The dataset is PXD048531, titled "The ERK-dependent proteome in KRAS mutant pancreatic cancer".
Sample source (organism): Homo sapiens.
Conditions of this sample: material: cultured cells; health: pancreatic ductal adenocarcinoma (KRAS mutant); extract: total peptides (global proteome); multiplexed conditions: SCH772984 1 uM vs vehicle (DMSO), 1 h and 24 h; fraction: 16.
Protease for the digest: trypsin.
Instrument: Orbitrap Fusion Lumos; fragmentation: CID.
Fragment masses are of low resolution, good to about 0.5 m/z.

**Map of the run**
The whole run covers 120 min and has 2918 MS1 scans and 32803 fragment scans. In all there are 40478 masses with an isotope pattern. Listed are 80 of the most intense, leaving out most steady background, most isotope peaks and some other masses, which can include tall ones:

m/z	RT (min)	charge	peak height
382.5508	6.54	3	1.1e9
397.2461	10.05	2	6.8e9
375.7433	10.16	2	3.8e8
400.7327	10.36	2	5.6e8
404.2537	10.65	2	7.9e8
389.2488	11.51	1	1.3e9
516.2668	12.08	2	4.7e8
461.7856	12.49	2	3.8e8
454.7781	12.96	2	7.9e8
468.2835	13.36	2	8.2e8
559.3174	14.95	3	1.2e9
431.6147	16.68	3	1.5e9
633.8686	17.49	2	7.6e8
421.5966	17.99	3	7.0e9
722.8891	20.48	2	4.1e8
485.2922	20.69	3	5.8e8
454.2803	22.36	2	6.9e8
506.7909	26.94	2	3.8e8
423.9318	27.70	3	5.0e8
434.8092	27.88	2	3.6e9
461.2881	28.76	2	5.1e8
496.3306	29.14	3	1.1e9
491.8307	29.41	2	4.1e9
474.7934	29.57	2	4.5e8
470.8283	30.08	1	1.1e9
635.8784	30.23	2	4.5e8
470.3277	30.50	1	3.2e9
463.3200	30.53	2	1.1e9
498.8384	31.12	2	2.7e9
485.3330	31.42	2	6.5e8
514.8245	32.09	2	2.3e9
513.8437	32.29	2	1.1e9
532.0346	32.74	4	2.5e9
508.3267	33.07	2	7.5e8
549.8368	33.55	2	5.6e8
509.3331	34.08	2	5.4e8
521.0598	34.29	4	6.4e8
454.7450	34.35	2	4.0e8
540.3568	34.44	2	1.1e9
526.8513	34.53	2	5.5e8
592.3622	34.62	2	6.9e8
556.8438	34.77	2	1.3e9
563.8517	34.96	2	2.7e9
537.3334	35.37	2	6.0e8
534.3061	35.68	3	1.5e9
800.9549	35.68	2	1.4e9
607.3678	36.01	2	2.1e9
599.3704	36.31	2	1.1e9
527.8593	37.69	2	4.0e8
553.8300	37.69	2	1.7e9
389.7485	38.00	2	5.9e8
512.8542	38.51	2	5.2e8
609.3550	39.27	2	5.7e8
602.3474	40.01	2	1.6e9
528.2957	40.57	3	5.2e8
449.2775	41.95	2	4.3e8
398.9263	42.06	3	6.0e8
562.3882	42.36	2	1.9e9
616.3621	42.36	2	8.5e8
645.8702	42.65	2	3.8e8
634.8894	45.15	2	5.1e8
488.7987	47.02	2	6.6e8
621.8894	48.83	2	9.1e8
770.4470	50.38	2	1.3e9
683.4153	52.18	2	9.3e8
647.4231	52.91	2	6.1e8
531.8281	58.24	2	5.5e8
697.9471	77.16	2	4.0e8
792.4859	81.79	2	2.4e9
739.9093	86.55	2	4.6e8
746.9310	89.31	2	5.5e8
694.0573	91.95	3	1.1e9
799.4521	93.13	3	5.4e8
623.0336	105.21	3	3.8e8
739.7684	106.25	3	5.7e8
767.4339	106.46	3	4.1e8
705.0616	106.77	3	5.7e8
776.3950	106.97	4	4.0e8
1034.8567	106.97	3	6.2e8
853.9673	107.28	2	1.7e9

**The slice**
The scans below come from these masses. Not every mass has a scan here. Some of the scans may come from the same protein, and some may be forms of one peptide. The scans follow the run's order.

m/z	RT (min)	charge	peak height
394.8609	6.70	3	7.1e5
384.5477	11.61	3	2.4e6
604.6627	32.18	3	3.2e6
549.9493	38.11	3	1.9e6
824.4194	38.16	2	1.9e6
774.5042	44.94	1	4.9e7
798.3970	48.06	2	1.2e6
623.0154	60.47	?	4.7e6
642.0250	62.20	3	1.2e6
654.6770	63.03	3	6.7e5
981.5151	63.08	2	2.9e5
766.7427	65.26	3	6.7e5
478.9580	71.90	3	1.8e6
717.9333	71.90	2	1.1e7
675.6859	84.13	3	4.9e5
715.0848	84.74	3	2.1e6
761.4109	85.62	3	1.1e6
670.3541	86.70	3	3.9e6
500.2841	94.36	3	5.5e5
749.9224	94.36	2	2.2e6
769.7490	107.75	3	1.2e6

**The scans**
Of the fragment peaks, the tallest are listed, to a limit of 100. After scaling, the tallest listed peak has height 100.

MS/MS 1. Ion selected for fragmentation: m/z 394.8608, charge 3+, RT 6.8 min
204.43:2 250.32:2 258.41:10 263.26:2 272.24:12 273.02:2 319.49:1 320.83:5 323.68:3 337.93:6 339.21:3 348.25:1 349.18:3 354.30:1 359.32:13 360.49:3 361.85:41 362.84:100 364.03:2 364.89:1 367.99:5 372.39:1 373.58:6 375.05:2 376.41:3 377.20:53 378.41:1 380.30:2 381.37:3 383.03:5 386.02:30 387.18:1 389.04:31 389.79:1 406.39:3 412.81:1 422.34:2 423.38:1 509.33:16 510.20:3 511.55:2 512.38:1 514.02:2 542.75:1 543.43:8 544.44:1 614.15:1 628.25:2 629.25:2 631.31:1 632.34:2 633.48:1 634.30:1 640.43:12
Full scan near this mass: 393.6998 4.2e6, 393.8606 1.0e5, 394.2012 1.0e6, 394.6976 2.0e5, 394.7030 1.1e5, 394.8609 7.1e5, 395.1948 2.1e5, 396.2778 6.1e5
Peak assignments:
272.24  b2++
320.83  y5++
337.93  b3++
380.30  y6-H2O++
381.37  b4++
406.39  b1+
422.34  y3+
509.33  y4+
510.20  y4+ isotope
543.43  b2+
544.44  b2+ isotope
640.43  y5+
ID: (+304.21)-THMSSC(+57.02)R (confidence 80%)

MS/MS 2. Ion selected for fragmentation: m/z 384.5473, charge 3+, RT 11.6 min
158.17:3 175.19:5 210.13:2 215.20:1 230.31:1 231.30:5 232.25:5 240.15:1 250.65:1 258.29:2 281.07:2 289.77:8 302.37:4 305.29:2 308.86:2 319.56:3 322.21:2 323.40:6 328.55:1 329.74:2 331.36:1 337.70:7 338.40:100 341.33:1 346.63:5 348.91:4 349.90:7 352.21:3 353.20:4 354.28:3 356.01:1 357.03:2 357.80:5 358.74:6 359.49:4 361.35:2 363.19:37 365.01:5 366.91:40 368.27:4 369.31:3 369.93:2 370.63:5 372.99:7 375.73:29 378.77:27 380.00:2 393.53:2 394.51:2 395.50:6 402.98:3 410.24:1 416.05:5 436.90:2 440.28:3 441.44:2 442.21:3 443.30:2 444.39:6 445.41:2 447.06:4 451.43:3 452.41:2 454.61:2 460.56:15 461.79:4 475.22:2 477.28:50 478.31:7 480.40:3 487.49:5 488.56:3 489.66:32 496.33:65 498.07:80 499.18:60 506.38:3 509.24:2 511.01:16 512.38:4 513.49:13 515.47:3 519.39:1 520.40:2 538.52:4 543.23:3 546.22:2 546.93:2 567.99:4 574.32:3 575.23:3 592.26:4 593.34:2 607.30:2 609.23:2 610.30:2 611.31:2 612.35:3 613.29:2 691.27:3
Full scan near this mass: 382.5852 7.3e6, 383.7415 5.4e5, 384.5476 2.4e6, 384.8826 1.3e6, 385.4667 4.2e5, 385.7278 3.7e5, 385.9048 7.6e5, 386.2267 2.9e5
Peak assignments:
175.19  y1+
338.40  b3++
363.19  y3+
378.77  p-H2O+++
460.56  b5++
477.28  y4+
478.31  y4+ isotope
489.66  b6++
592.26  y5+
691.27  y6+
ID: (+304.21)-RVDNMGR (confidence 98%)

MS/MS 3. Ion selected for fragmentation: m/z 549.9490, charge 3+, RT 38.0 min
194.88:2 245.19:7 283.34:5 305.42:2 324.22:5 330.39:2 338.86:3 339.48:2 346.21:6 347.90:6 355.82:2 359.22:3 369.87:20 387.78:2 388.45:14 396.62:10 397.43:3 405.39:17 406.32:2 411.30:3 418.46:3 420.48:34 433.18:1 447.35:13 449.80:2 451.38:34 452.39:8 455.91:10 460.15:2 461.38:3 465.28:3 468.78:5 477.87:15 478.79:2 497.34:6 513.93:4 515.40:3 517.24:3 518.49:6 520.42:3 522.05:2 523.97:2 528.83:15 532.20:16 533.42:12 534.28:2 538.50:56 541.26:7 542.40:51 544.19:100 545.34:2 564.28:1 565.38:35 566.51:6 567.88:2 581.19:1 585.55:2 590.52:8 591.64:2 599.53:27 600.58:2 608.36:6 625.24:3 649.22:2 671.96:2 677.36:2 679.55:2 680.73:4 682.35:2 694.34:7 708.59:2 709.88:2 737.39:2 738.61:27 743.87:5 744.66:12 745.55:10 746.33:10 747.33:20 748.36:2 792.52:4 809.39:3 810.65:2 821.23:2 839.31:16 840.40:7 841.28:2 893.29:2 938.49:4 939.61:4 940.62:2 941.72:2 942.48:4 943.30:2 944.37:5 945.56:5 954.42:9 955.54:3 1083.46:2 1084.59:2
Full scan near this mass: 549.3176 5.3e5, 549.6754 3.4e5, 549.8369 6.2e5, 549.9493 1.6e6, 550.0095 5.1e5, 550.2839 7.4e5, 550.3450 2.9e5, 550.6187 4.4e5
Peak assignments:
369.87  b3++
405.39  y4++
420.48  b4++
451.38  y1+
452.39  y1+ isotope
455.91  y5++
465.28  b1+
477.87  b5++
542.40  b6++
544.19  p-H2O+++
565.38  y2+
566.51  y2+ isotope
599.53  b7++
625.24  b2+
677.36  y3-NH3+
694.34  y3+
809.39  y4+
839.31  b4+
840.40  b4+ isotope
954.42  b5+
955.54  b5+ isotope
1083.46  b6+
ID: (+304.21)-C(+57.02)C(+57.02)LTDENK(+304.21) (confidence 99%)

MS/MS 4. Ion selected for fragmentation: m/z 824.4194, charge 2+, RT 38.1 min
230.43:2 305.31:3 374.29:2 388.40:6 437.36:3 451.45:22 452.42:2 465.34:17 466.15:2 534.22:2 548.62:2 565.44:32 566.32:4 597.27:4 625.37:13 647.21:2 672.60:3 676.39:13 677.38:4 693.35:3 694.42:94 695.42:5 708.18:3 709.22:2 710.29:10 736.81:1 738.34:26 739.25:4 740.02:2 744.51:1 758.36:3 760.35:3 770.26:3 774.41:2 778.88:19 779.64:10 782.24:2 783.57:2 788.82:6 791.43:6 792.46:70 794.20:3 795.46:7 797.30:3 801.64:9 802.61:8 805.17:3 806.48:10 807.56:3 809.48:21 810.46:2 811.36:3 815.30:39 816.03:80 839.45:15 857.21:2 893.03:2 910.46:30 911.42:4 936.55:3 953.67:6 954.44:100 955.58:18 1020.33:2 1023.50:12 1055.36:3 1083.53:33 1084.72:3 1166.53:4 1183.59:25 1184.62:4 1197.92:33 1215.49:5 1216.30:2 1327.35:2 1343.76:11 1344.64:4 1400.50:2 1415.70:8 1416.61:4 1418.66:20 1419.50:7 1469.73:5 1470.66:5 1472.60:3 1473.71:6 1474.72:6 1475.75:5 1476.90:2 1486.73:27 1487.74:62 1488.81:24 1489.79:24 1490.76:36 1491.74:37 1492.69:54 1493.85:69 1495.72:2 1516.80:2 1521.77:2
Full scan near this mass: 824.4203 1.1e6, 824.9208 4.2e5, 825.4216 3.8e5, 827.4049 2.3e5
The same neutral mass as scan 3, in a different charge state and at about the same time. Shared peaks include scan 3's b2+, b4+, b5+, b6+, y1+, y2+, y3+ and y4+.
Peak assignments:
437.36  a1+
451.45  y1+
452.42  y1+ isotope
465.34  b1+
466.15  b1+ isotope
565.44  y2+
566.32  y2+ isotope
597.27  a2+
625.37  b2+
676.39  y3-H2O+
694.42  y3+
695.42  y3+ isotope
710.29  a3+
738.34  b3+
739.25  b3+ isotope
791.43  y4-H2O+
792.46  y4-NH3+
809.48  y4+
810.46  y4+ isotope
815.30  p-H2O++
839.45  b4+
910.46  y5+
911.42  y5+ isotope
936.55  b5-H2O+
954.44  b5+
955.58  b5+ isotope
1023.50  y6+
1083.53  b6+
1084.72  b6+ isotope
1166.53  y7-NH3+
1183.59  y7+
1184.62  y7+ isotope
ID: (+304.21)-C(+57.02)C(+57.02)LTDENK(+304.21) (confidence 99%)

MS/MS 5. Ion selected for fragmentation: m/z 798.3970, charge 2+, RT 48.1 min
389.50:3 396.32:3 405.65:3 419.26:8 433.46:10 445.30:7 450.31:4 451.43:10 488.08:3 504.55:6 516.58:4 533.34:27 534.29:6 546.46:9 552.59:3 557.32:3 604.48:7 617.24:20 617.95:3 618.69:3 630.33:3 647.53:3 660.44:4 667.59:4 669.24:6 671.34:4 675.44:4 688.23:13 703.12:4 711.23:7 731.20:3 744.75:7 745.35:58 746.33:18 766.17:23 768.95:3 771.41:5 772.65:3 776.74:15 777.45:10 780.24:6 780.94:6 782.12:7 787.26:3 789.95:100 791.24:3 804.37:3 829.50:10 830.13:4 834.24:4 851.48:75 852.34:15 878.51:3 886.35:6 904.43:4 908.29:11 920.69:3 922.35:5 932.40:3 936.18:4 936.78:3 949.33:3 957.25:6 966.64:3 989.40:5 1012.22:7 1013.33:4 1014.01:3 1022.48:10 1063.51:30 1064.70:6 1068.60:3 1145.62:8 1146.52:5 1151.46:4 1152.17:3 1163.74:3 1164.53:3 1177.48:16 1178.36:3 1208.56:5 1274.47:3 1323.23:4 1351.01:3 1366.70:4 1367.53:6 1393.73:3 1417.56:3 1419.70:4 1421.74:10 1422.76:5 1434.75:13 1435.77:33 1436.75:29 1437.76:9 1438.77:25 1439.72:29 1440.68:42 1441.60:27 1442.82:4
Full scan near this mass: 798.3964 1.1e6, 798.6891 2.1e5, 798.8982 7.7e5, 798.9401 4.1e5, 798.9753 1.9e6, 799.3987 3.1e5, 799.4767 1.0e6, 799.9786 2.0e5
Peak assignments:
419.26  b1+
533.34  b2+
534.29  b2+ isotope
557.32  y4-NH3+
630.33  b3+
671.34  y5-NH3+
688.23  y5+
745.35  b4+
746.33  b4+ isotope
851.48  y6+
852.34  y6+ isotope
908.29  b5+
1022.48  b6+
1063.51  y8+
1064.70  y8+ isotope
1177.48  y9+
1178.36  y9+ isotope
1208.56  b7+
1421.74  b9+
1422.76  b9+ isotope
ID: (+304.21)-NNPDYNWNVR (confidence 99%)

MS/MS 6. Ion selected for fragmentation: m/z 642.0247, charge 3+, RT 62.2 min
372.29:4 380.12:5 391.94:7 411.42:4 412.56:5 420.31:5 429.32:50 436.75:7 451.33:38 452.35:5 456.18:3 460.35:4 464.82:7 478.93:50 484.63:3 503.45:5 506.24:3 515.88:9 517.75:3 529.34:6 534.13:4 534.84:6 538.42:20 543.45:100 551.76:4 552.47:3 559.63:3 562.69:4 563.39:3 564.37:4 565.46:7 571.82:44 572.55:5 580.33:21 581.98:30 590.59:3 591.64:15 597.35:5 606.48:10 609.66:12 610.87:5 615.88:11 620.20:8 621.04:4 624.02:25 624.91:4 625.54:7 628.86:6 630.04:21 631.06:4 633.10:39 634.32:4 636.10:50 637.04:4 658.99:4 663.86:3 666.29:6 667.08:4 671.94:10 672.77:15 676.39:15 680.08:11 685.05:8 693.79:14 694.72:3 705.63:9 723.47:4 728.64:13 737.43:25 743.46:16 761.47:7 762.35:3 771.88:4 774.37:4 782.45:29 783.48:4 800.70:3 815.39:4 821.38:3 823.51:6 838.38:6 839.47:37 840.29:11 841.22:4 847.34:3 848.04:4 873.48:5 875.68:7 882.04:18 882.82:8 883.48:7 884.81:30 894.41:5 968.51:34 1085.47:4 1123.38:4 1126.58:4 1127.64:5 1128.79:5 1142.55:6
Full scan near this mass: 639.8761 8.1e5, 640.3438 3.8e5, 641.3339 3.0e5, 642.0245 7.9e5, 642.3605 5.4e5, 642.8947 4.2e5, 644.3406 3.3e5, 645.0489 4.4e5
Peak assignments:
429.32  b5++
451.33  y1+
452.35  y1+ isotope
478.93  b6++
538.42  y2+
543.45  b7++
571.82  b8++
591.64  y8++
606.48  b3+
636.10  p-H2O+++
685.05  b10-H2O++
693.79  b10++
737.43  b11++
743.46  b4+
782.45  y4+
783.48  y4+ isotope
839.47  y5+
840.29  y5+ isotope
968.51  y6+
1085.47  b7+
1142.55  b8+
ID: (+304.21)-MIGHNVEGPFSK(+304.21) (confidence 99%)

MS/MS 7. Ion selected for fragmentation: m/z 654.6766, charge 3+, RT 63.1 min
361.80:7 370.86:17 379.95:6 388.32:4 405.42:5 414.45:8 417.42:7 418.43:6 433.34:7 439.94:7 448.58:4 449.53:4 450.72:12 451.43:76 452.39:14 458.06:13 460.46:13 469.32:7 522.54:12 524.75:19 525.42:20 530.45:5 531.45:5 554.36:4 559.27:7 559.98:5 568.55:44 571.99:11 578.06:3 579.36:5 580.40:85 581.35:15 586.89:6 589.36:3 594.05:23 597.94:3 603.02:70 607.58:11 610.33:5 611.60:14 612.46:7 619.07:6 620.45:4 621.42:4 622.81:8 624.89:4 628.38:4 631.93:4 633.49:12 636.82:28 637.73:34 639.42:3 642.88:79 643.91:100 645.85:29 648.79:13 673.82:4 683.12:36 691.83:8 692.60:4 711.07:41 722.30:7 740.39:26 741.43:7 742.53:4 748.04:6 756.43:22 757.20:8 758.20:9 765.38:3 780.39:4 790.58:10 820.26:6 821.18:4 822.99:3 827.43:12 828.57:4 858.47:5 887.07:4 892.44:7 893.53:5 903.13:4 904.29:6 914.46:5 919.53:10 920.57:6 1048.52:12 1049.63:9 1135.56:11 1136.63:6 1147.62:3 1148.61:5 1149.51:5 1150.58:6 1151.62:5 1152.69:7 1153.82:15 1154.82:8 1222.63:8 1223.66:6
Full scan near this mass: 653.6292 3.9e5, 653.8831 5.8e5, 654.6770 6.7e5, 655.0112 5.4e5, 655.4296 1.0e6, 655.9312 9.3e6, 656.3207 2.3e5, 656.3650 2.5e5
Peak assignments:
370.86  y3++
451.43  y1+
452.39  y1+ isotope
458.06  y5++
460.46  b5++
522.54  y6++
524.75  b6++
568.55  b7++
580.40  y2+ or b2+
586.89  y7++
603.02  b8-H2O++
648.79  p-H2O+++
683.12  b9-H2O++ or y9-H2O++
740.39  y3+
741.43  y3+ isotope
756.43  b10++ or y10-H2O++
790.58  b4+
827.43  y4+
828.57  y4+ isotope
914.46  y5+
919.53  b5+
920.57  b5+ isotope
1048.52  b6+
1049.63  b6+ isotope
1135.56  b7+
1136.63  b7+ isotope
1222.63  b8+
1223.66  b8+ isotope
ID: (+304.21)-QFPLEESSC(+57.02)EK(+304.21) (confidence 99%)

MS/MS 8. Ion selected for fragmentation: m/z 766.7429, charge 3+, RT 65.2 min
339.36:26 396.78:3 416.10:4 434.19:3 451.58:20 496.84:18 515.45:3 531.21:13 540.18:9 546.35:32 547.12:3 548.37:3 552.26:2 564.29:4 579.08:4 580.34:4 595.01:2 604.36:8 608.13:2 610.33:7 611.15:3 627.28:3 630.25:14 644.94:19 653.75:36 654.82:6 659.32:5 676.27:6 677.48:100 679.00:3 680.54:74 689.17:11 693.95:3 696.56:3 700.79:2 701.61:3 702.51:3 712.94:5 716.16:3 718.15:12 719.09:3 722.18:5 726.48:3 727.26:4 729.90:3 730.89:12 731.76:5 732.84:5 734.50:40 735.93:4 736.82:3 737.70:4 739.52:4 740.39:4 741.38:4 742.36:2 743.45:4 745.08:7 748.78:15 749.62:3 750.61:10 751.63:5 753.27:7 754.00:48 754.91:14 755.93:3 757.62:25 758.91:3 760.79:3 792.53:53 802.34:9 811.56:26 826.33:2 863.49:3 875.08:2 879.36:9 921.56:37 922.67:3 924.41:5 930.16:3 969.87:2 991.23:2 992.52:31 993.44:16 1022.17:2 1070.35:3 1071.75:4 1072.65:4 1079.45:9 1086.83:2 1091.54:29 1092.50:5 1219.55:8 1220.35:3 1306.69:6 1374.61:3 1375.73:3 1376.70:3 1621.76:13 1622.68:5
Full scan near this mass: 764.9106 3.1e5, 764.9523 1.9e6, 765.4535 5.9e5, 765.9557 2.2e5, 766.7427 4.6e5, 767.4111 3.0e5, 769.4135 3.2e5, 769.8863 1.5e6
Peak assignments:
339.36  y3++
434.19  b1+
451.58  y1+
496.84  y6++ or b6++
531.21  y7-H2O++
540.18  y7++
546.35  b7++
580.34  y2+
604.36  y8++
644.94  b9-H2O++ or y9-H2O++
653.75  y9++ or b9++
677.48  y3+
680.54  b10-H2O++
689.17  b10++
754.00  b11++
792.53  y4+
802.34  b12-H2O++
811.56  b12++
879.36  b5+
921.56  y5+
922.67  y5+ isotope
992.52  y6+ or b6+
1079.45  y7+
1091.54  b7+
1092.50  b7+ isotope
1219.55  b8+
1220.35  b8+ isotope
1621.76  b12+
1622.68  b12+ isotope
ID: (+304.21)-EM(+15.99)GQLIVQSAEDPEK(+304.21) (confidence 99%)

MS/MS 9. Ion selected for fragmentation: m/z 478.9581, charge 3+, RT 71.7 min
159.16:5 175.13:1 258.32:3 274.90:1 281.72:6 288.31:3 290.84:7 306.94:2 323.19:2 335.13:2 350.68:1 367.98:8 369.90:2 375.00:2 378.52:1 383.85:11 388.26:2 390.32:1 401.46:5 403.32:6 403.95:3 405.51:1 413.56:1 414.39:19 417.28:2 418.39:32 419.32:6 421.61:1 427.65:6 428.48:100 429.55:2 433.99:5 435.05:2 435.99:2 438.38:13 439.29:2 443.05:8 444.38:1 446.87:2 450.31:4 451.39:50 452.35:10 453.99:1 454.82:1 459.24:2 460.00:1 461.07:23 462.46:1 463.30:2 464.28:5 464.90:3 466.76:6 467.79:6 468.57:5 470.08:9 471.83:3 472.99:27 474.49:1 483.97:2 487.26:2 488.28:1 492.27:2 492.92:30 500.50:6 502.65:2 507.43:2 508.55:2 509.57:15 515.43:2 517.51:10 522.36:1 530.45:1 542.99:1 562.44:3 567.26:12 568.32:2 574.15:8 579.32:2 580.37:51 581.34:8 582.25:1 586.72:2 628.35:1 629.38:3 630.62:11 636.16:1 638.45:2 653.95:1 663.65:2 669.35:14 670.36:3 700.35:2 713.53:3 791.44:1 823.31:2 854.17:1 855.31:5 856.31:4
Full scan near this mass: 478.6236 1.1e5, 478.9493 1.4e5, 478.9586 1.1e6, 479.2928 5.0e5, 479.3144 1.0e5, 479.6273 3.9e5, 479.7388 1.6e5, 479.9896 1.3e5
Peak assignments:
159.16  immonium W
383.85  y3++
418.39  b1+
428.48  b5++
451.39  y1+
452.35  y1+ isotope
461.07  y5++
472.99  p-H2O+++
492.92  b6++
509.57  y6++
515.43  b2+
562.44  y2-H2O+
580.37  y2+
581.34  y2+ isotope
669.35  b4+
670.36  b4+ isotope
ID: (+304.21)-LPPGWEK(+304.21) (confidence 99%)

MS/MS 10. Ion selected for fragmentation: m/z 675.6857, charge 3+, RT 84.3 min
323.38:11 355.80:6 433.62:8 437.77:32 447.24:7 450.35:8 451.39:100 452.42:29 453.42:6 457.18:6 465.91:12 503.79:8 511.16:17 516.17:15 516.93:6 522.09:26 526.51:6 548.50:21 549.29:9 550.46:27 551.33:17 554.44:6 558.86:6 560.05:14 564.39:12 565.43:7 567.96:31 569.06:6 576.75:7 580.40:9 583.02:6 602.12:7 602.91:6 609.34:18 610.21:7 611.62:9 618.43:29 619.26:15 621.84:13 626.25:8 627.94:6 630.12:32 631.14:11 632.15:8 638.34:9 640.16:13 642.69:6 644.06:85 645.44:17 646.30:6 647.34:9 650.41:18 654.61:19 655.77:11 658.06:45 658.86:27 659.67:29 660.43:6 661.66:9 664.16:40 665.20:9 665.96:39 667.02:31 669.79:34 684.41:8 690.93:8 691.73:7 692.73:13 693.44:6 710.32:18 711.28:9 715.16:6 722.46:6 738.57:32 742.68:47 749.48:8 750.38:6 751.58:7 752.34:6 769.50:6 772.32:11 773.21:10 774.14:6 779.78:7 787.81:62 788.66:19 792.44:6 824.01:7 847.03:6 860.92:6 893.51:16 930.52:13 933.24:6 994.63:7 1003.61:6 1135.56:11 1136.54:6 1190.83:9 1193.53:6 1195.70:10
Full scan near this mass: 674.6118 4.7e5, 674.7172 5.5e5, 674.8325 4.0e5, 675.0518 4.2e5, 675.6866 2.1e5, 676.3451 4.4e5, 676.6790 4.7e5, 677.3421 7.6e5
Peak assignments:
451.39  y1+
465.91  y5++
548.50  b6++
550.46  y2+
567.96  b7-H2O++
580.40  y7++
630.12  y8++
638.34  b2+
669.79  p-H2O+++
693.44  y3-NH3+
710.32  y3+
711.28  y3+ isotope
738.57  b9++
749.48  b3-H2O+
787.81  y10++ or b10++
930.52  y5+
994.63  b5+
ID: (+304.21)-M(+15.99)WEVQTGYC(+57.02)VK(+304.21) (confidence 98%)

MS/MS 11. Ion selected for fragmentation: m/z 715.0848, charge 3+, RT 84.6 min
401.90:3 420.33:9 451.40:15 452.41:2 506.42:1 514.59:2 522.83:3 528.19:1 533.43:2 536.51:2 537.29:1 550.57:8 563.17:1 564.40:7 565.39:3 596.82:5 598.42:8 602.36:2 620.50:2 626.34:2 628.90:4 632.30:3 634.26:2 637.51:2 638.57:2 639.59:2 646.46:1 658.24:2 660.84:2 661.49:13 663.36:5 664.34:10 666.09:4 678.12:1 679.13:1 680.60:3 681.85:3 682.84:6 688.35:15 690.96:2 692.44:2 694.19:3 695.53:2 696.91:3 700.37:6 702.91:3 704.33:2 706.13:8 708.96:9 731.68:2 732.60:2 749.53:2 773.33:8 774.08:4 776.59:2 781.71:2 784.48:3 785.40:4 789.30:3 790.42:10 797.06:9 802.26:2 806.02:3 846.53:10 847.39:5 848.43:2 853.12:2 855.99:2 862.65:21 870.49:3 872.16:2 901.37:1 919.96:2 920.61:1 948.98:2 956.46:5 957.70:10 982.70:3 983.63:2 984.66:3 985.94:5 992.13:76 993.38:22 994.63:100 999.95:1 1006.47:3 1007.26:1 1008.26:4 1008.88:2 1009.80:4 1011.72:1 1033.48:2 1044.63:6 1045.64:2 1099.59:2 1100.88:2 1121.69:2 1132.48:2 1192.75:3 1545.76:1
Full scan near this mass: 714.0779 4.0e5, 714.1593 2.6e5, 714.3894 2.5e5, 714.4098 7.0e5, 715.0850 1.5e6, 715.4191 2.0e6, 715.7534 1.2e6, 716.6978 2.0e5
Peak assignments:
401.90  b4++
420.33  b1+
451.40  y1+
452.41  y1+ isotope
522.83  y6++
550.57  b7++
598.42  y2+
680.60  b9++
708.96  b10++
797.06  y11-H2O++
806.02  y11++
862.65  y12++
982.70  b6-H2O+
1044.63  y6+
1045.64  y6+ isotope
1099.59  b7+
ID: (+304.21)-DILRPTVPYGEFK(+304.21) (confidence 99%)

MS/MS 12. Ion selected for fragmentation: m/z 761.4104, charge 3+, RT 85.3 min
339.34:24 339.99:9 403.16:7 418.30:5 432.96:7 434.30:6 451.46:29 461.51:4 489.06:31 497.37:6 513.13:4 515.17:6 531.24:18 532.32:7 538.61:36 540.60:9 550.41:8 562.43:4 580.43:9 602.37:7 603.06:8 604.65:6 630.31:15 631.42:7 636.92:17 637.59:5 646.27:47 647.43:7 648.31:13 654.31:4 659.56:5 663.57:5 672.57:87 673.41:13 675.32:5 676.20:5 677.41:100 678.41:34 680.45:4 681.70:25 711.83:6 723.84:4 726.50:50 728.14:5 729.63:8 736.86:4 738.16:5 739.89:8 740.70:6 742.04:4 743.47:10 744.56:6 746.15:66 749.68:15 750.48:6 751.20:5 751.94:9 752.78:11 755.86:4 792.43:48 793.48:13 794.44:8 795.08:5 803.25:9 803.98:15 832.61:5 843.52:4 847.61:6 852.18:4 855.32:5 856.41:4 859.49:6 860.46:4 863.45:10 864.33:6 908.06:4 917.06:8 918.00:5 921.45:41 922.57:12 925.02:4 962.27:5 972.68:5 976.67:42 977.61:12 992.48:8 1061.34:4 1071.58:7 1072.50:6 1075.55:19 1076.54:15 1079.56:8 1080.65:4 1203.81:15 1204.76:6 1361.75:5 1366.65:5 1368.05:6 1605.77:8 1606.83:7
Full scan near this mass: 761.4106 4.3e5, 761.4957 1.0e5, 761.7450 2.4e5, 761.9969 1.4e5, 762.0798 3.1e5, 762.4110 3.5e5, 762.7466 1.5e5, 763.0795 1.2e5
Against scan 8, this peptide measures about 16.00 Da lighter. The peaks in common include that scan's y1+, y2+, y3+, y3++, y4+, y5+, y7+ and y7++. Moved by the same mass, divided by the ion's charge: scan 8's b5+ to 863.45, b7+ to 1075.55, b7++ to 538.61, b8+ to 1203.81, b11++ to 746.15.
Peak assignments:
339.34  y3++
451.46  y1+
489.06  b6++
531.24  y7-H2O++
538.61  b7++
540.60  y7++
562.43  y2-H2O+
580.43  y2+
602.37  b8++
636.92  b9-H2O++
646.27  b9++
672.57  b10-H2O++
677.41  y3+
678.41  y3+ isotope
681.70  b10++
746.15  b11++
792.43  y4+
793.48  y4+ isotope
803.25  b12++
859.49  y13++
863.45  b5+
864.33  b5+ isotope
921.45  y5+
922.57  y5+ isotope
925.02  y14++
976.67  b6+
977.61  b6+ isotope
992.48  y6+
1075.55  b7+
1076.54  b7+ isotope
1079.56  y7+
1080.65  y7+ isotope
1203.81  b8+
1204.76  b8+ isotope
1361.75  b10+
1605.77  b12+
1606.83  b12+ isotope
ID: (+304.21)-EMGQLIVQSAEDPEK(+304.21) (confidence 99%)

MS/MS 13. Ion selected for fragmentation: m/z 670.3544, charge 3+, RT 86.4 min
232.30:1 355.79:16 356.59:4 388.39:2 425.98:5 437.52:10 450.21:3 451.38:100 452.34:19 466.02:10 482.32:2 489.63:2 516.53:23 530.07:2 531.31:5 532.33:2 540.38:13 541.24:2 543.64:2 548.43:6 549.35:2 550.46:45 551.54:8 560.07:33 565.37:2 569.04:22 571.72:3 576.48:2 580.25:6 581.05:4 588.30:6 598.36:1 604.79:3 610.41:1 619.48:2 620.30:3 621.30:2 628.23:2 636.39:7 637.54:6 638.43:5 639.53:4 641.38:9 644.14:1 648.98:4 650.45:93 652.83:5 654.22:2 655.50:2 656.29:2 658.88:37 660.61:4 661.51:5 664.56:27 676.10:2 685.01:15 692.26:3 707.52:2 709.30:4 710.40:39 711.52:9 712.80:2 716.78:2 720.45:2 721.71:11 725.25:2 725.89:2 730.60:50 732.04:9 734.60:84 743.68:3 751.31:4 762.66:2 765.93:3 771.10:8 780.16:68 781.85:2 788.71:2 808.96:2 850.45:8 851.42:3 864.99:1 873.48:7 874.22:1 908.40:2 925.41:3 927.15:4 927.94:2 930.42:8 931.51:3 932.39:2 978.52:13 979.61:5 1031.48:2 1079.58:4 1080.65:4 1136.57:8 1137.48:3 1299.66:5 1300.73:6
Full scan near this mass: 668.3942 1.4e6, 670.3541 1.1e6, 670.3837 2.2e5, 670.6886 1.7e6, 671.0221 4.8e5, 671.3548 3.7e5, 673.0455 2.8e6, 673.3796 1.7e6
Relative to scan 10, the neutral mass is about 15.99 Da lighter. The peaks in common include that scan's y1+, y2+, y3+, y5++ and y7++. Moved by the same mass, divided by the ion's charge: that scan's b5+ to 978.52, b6++ to 540.38, b9++ to 730.60.
Peak assignments:
355.79  y3++
437.52  y4++
451.38  y1+
452.34  y1+ isotope
466.02  y5++
516.53  y6++
531.31  b6-H2O++
540.38  b6++
550.46  y2+
551.54  y2+ isotope
560.07  b7-H2O++
569.04  b7++
580.25  y7++
641.38  b8-H2O++
650.45  b8++
664.56  p-H2O+++
710.40  y3+
711.52  y3+ isotope
721.71  b9-H2O++ or b9-NH3++
730.60  b9++
751.31  b3+
780.16  b10++
850.45  b4+
851.42  b4+ isotope
873.48  y4+
978.52  b5+
979.61  b5+ isotope
1031.48  y6+
1079.58  b6+
1136.57  b7+
1137.48  b7+ isotope
1299.66  b8+
ID: (+304.21)-MWEVQTGYC(+57.02)VK(+304.21) (confidence 99%)

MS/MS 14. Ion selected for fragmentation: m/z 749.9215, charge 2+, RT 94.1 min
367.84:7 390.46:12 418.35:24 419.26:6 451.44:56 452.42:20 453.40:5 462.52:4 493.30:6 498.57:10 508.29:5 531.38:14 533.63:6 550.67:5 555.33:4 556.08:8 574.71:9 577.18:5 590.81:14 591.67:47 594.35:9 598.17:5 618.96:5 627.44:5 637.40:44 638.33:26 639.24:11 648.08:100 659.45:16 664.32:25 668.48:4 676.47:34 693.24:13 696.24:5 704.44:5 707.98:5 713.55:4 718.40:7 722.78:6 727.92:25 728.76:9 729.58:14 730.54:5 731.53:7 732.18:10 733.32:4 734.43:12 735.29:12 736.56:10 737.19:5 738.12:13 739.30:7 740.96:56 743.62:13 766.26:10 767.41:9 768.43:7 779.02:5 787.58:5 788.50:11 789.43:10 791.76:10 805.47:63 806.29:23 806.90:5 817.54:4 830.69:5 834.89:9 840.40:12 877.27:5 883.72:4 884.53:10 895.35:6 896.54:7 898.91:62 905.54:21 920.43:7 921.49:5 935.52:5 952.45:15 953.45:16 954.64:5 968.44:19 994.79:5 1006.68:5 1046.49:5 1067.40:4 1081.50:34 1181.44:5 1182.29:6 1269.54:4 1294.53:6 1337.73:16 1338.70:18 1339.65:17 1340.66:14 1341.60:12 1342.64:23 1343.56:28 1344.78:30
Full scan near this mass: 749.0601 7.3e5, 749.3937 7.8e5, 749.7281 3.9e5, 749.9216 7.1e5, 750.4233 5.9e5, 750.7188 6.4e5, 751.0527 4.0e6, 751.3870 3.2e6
Peak assignments:
418.35  b1+
419.26  b1+ isotope
493.30  y4+
531.38  b2+
577.18  y5-NH3+
594.35  y5+
659.45  b3+
693.24  y6+
740.96  p-H2O++
788.50  b4-H2O+
840.40  y7+
905.54  b5+
968.44  y8+
1006.68  b6+
1081.50  y9+
ID: (+304.21)-LLQFVTGTC(+57.02)R (confidence 99%)

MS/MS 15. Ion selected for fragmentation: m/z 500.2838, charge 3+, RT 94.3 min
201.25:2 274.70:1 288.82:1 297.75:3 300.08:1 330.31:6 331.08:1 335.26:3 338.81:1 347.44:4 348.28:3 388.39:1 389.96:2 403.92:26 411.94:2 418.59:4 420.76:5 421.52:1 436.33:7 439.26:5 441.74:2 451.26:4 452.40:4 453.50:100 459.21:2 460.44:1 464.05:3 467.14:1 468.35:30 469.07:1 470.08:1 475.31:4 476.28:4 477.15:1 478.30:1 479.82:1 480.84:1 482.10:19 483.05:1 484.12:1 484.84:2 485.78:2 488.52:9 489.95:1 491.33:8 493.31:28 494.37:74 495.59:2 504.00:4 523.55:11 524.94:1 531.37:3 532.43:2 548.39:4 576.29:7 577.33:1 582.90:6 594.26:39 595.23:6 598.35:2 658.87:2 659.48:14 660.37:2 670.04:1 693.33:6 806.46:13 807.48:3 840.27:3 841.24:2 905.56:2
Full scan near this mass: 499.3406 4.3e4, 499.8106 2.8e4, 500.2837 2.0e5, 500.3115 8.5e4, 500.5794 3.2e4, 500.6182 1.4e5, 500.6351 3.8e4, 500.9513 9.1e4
The same neutral mass as scan 14, at another charge and at about the same time. Shared peaks include that scan's b2+, b3+, b5+, y4+, y5+ and y6+.
Peak assignments:
297.75  y5++
335.26  y2+
347.44  y6++
403.92  b4++
420.76  y7++
436.33  y3+
453.50  b5++
475.31  y4-H2O+
484.84  y8++
493.31  y4+
494.37  p-H2O+++
504.00  b6++
523.55  b7-H2O++
531.37  b2+
582.90  b8++
594.26  y5+
595.23  y5+ isotope
659.48  b3+
660.37  b3+ isotope
693.33  y6+
806.46  b4+
807.48  b4+ isotope
905.56  b5+
ID: (+304.21)-LLQFVTGTC(+57.02)R (confidence 99%)

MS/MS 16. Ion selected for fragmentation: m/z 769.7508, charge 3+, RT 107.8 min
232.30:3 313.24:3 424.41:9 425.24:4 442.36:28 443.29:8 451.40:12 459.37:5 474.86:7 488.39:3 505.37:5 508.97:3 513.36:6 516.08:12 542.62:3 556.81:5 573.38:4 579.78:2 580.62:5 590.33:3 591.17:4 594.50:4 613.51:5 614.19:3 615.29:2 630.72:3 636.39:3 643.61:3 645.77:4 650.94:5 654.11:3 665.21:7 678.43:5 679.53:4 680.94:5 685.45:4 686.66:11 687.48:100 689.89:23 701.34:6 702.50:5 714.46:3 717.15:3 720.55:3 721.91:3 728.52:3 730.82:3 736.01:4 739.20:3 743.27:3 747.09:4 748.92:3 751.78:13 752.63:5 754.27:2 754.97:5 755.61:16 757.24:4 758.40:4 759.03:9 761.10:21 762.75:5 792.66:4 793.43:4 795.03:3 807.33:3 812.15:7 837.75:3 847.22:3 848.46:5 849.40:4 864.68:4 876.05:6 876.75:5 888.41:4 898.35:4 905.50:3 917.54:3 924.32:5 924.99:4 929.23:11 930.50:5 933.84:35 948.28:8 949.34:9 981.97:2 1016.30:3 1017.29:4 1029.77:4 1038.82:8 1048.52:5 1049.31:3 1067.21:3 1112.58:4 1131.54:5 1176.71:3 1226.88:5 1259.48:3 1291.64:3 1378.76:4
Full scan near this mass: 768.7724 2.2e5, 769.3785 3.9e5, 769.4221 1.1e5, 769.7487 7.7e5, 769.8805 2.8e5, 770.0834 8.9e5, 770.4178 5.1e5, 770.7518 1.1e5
Peak assignments:
442.36  y4+
443.29  y4+ isotope
505.37  b2+
513.36  y5+
685.45  y7+
686.66  y13++
689.89  b10++
701.34  b4+
848.46  b5+
917.54  b6-H2O+
929.23  y9+
933.84  b15++
949.34  y18-H2O++
1038.82  b17++
1048.52  b7+
1131.54  y11+
1176.71  b8+
1259.48  y12+
1291.64  b9+
1378.76  b10+
ID: (+304.21)-SLPVFSIQDSPFGDAPLGR (confidence 99%)

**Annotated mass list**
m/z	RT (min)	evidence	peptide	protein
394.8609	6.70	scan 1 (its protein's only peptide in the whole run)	(+304.21)-THMSSC(+57.02)R (uncertain)	ZCCHC17, if the peptide is right (rests on one peptide)
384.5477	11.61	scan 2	(+304.21)-RVDNMGR	ITCH
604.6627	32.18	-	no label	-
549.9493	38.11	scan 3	(+304.21)-C(+57.02)C(+57.02)LTDENK(+304.21)	DENND10 (or a close relative)
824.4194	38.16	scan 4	(+304.21)-C(+57.02)C(+57.02)LTDENK(+304.21)	DENND10 (or a close relative)
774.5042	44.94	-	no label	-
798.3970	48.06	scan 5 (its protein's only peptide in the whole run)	(+304.21)-NNPDYNWNVR	CHD2 (rests on one peptide)
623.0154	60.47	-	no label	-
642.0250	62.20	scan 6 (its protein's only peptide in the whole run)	(+304.21)-MIGHNVEGPFSK(+304.21)	HPS3 (rests on one peptide)
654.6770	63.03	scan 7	(+304.21)-QFPLEESSC(+57.02)EK(+304.21)	FBXO38
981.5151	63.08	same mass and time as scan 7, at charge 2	(+304.21)-QFPLEESSC(+57.02)EK(+304.21)	FBXO38
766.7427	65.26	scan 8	(+304.21)-EM(+15.99)GQLIVQSAEDPEK(+304.21)	DENND10 (or a close relative)
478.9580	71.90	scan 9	(+304.21)-LPPGWEK(+304.21)	ITCH (or a close relative)
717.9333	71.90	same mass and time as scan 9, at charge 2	(+304.21)-LPPGWEK(+304.21)	ITCH (or a close relative)
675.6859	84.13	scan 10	(+304.21)-M(+15.99)WEVQTGYC(+57.02)VK(+304.21)	PAFAH1B1
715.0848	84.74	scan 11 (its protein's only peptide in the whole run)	(+304.21)-DILRPTVPYGEFK(+304.21)	MAPK7 (rests on one peptide)
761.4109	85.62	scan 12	(+304.21)-EMGQLIVQSAEDPEK(+304.21)	DENND10 (or a close relative)
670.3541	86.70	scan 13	(+304.21)-MWEVQTGYC(+57.02)VK(+304.21)	PAFAH1B1
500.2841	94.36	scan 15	(+304.21)-LLQFVTGTC(+57.02)R	ITCH (or a close relative)
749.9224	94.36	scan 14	(+304.21)-LLQFVTGTC(+57.02)R	ITCH (or a close relative)
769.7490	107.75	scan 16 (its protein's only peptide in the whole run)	(+304.21)-SLPVFSIQDSPFGDAPLGR	PROSER3 (rests on one peptide)

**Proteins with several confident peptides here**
- Scans 2, 9, 14 and 15: 3 peptides of E3 ubiquitin-protein ligase Itchy homolog (ITCH, Q96J02). These scans cover residues 367-373, 440-446 and 827-836 of its 903 residues. 2 of the peptides could also come from a close relative.
- Scans 3, 4, 8 and 12: 2 peptides of DENN domain-containing protein 10 (DENND10, Q8TCE6). These scans cover residues 47-54 and 278-292 of its 357 residues. Each could also come from a close relative.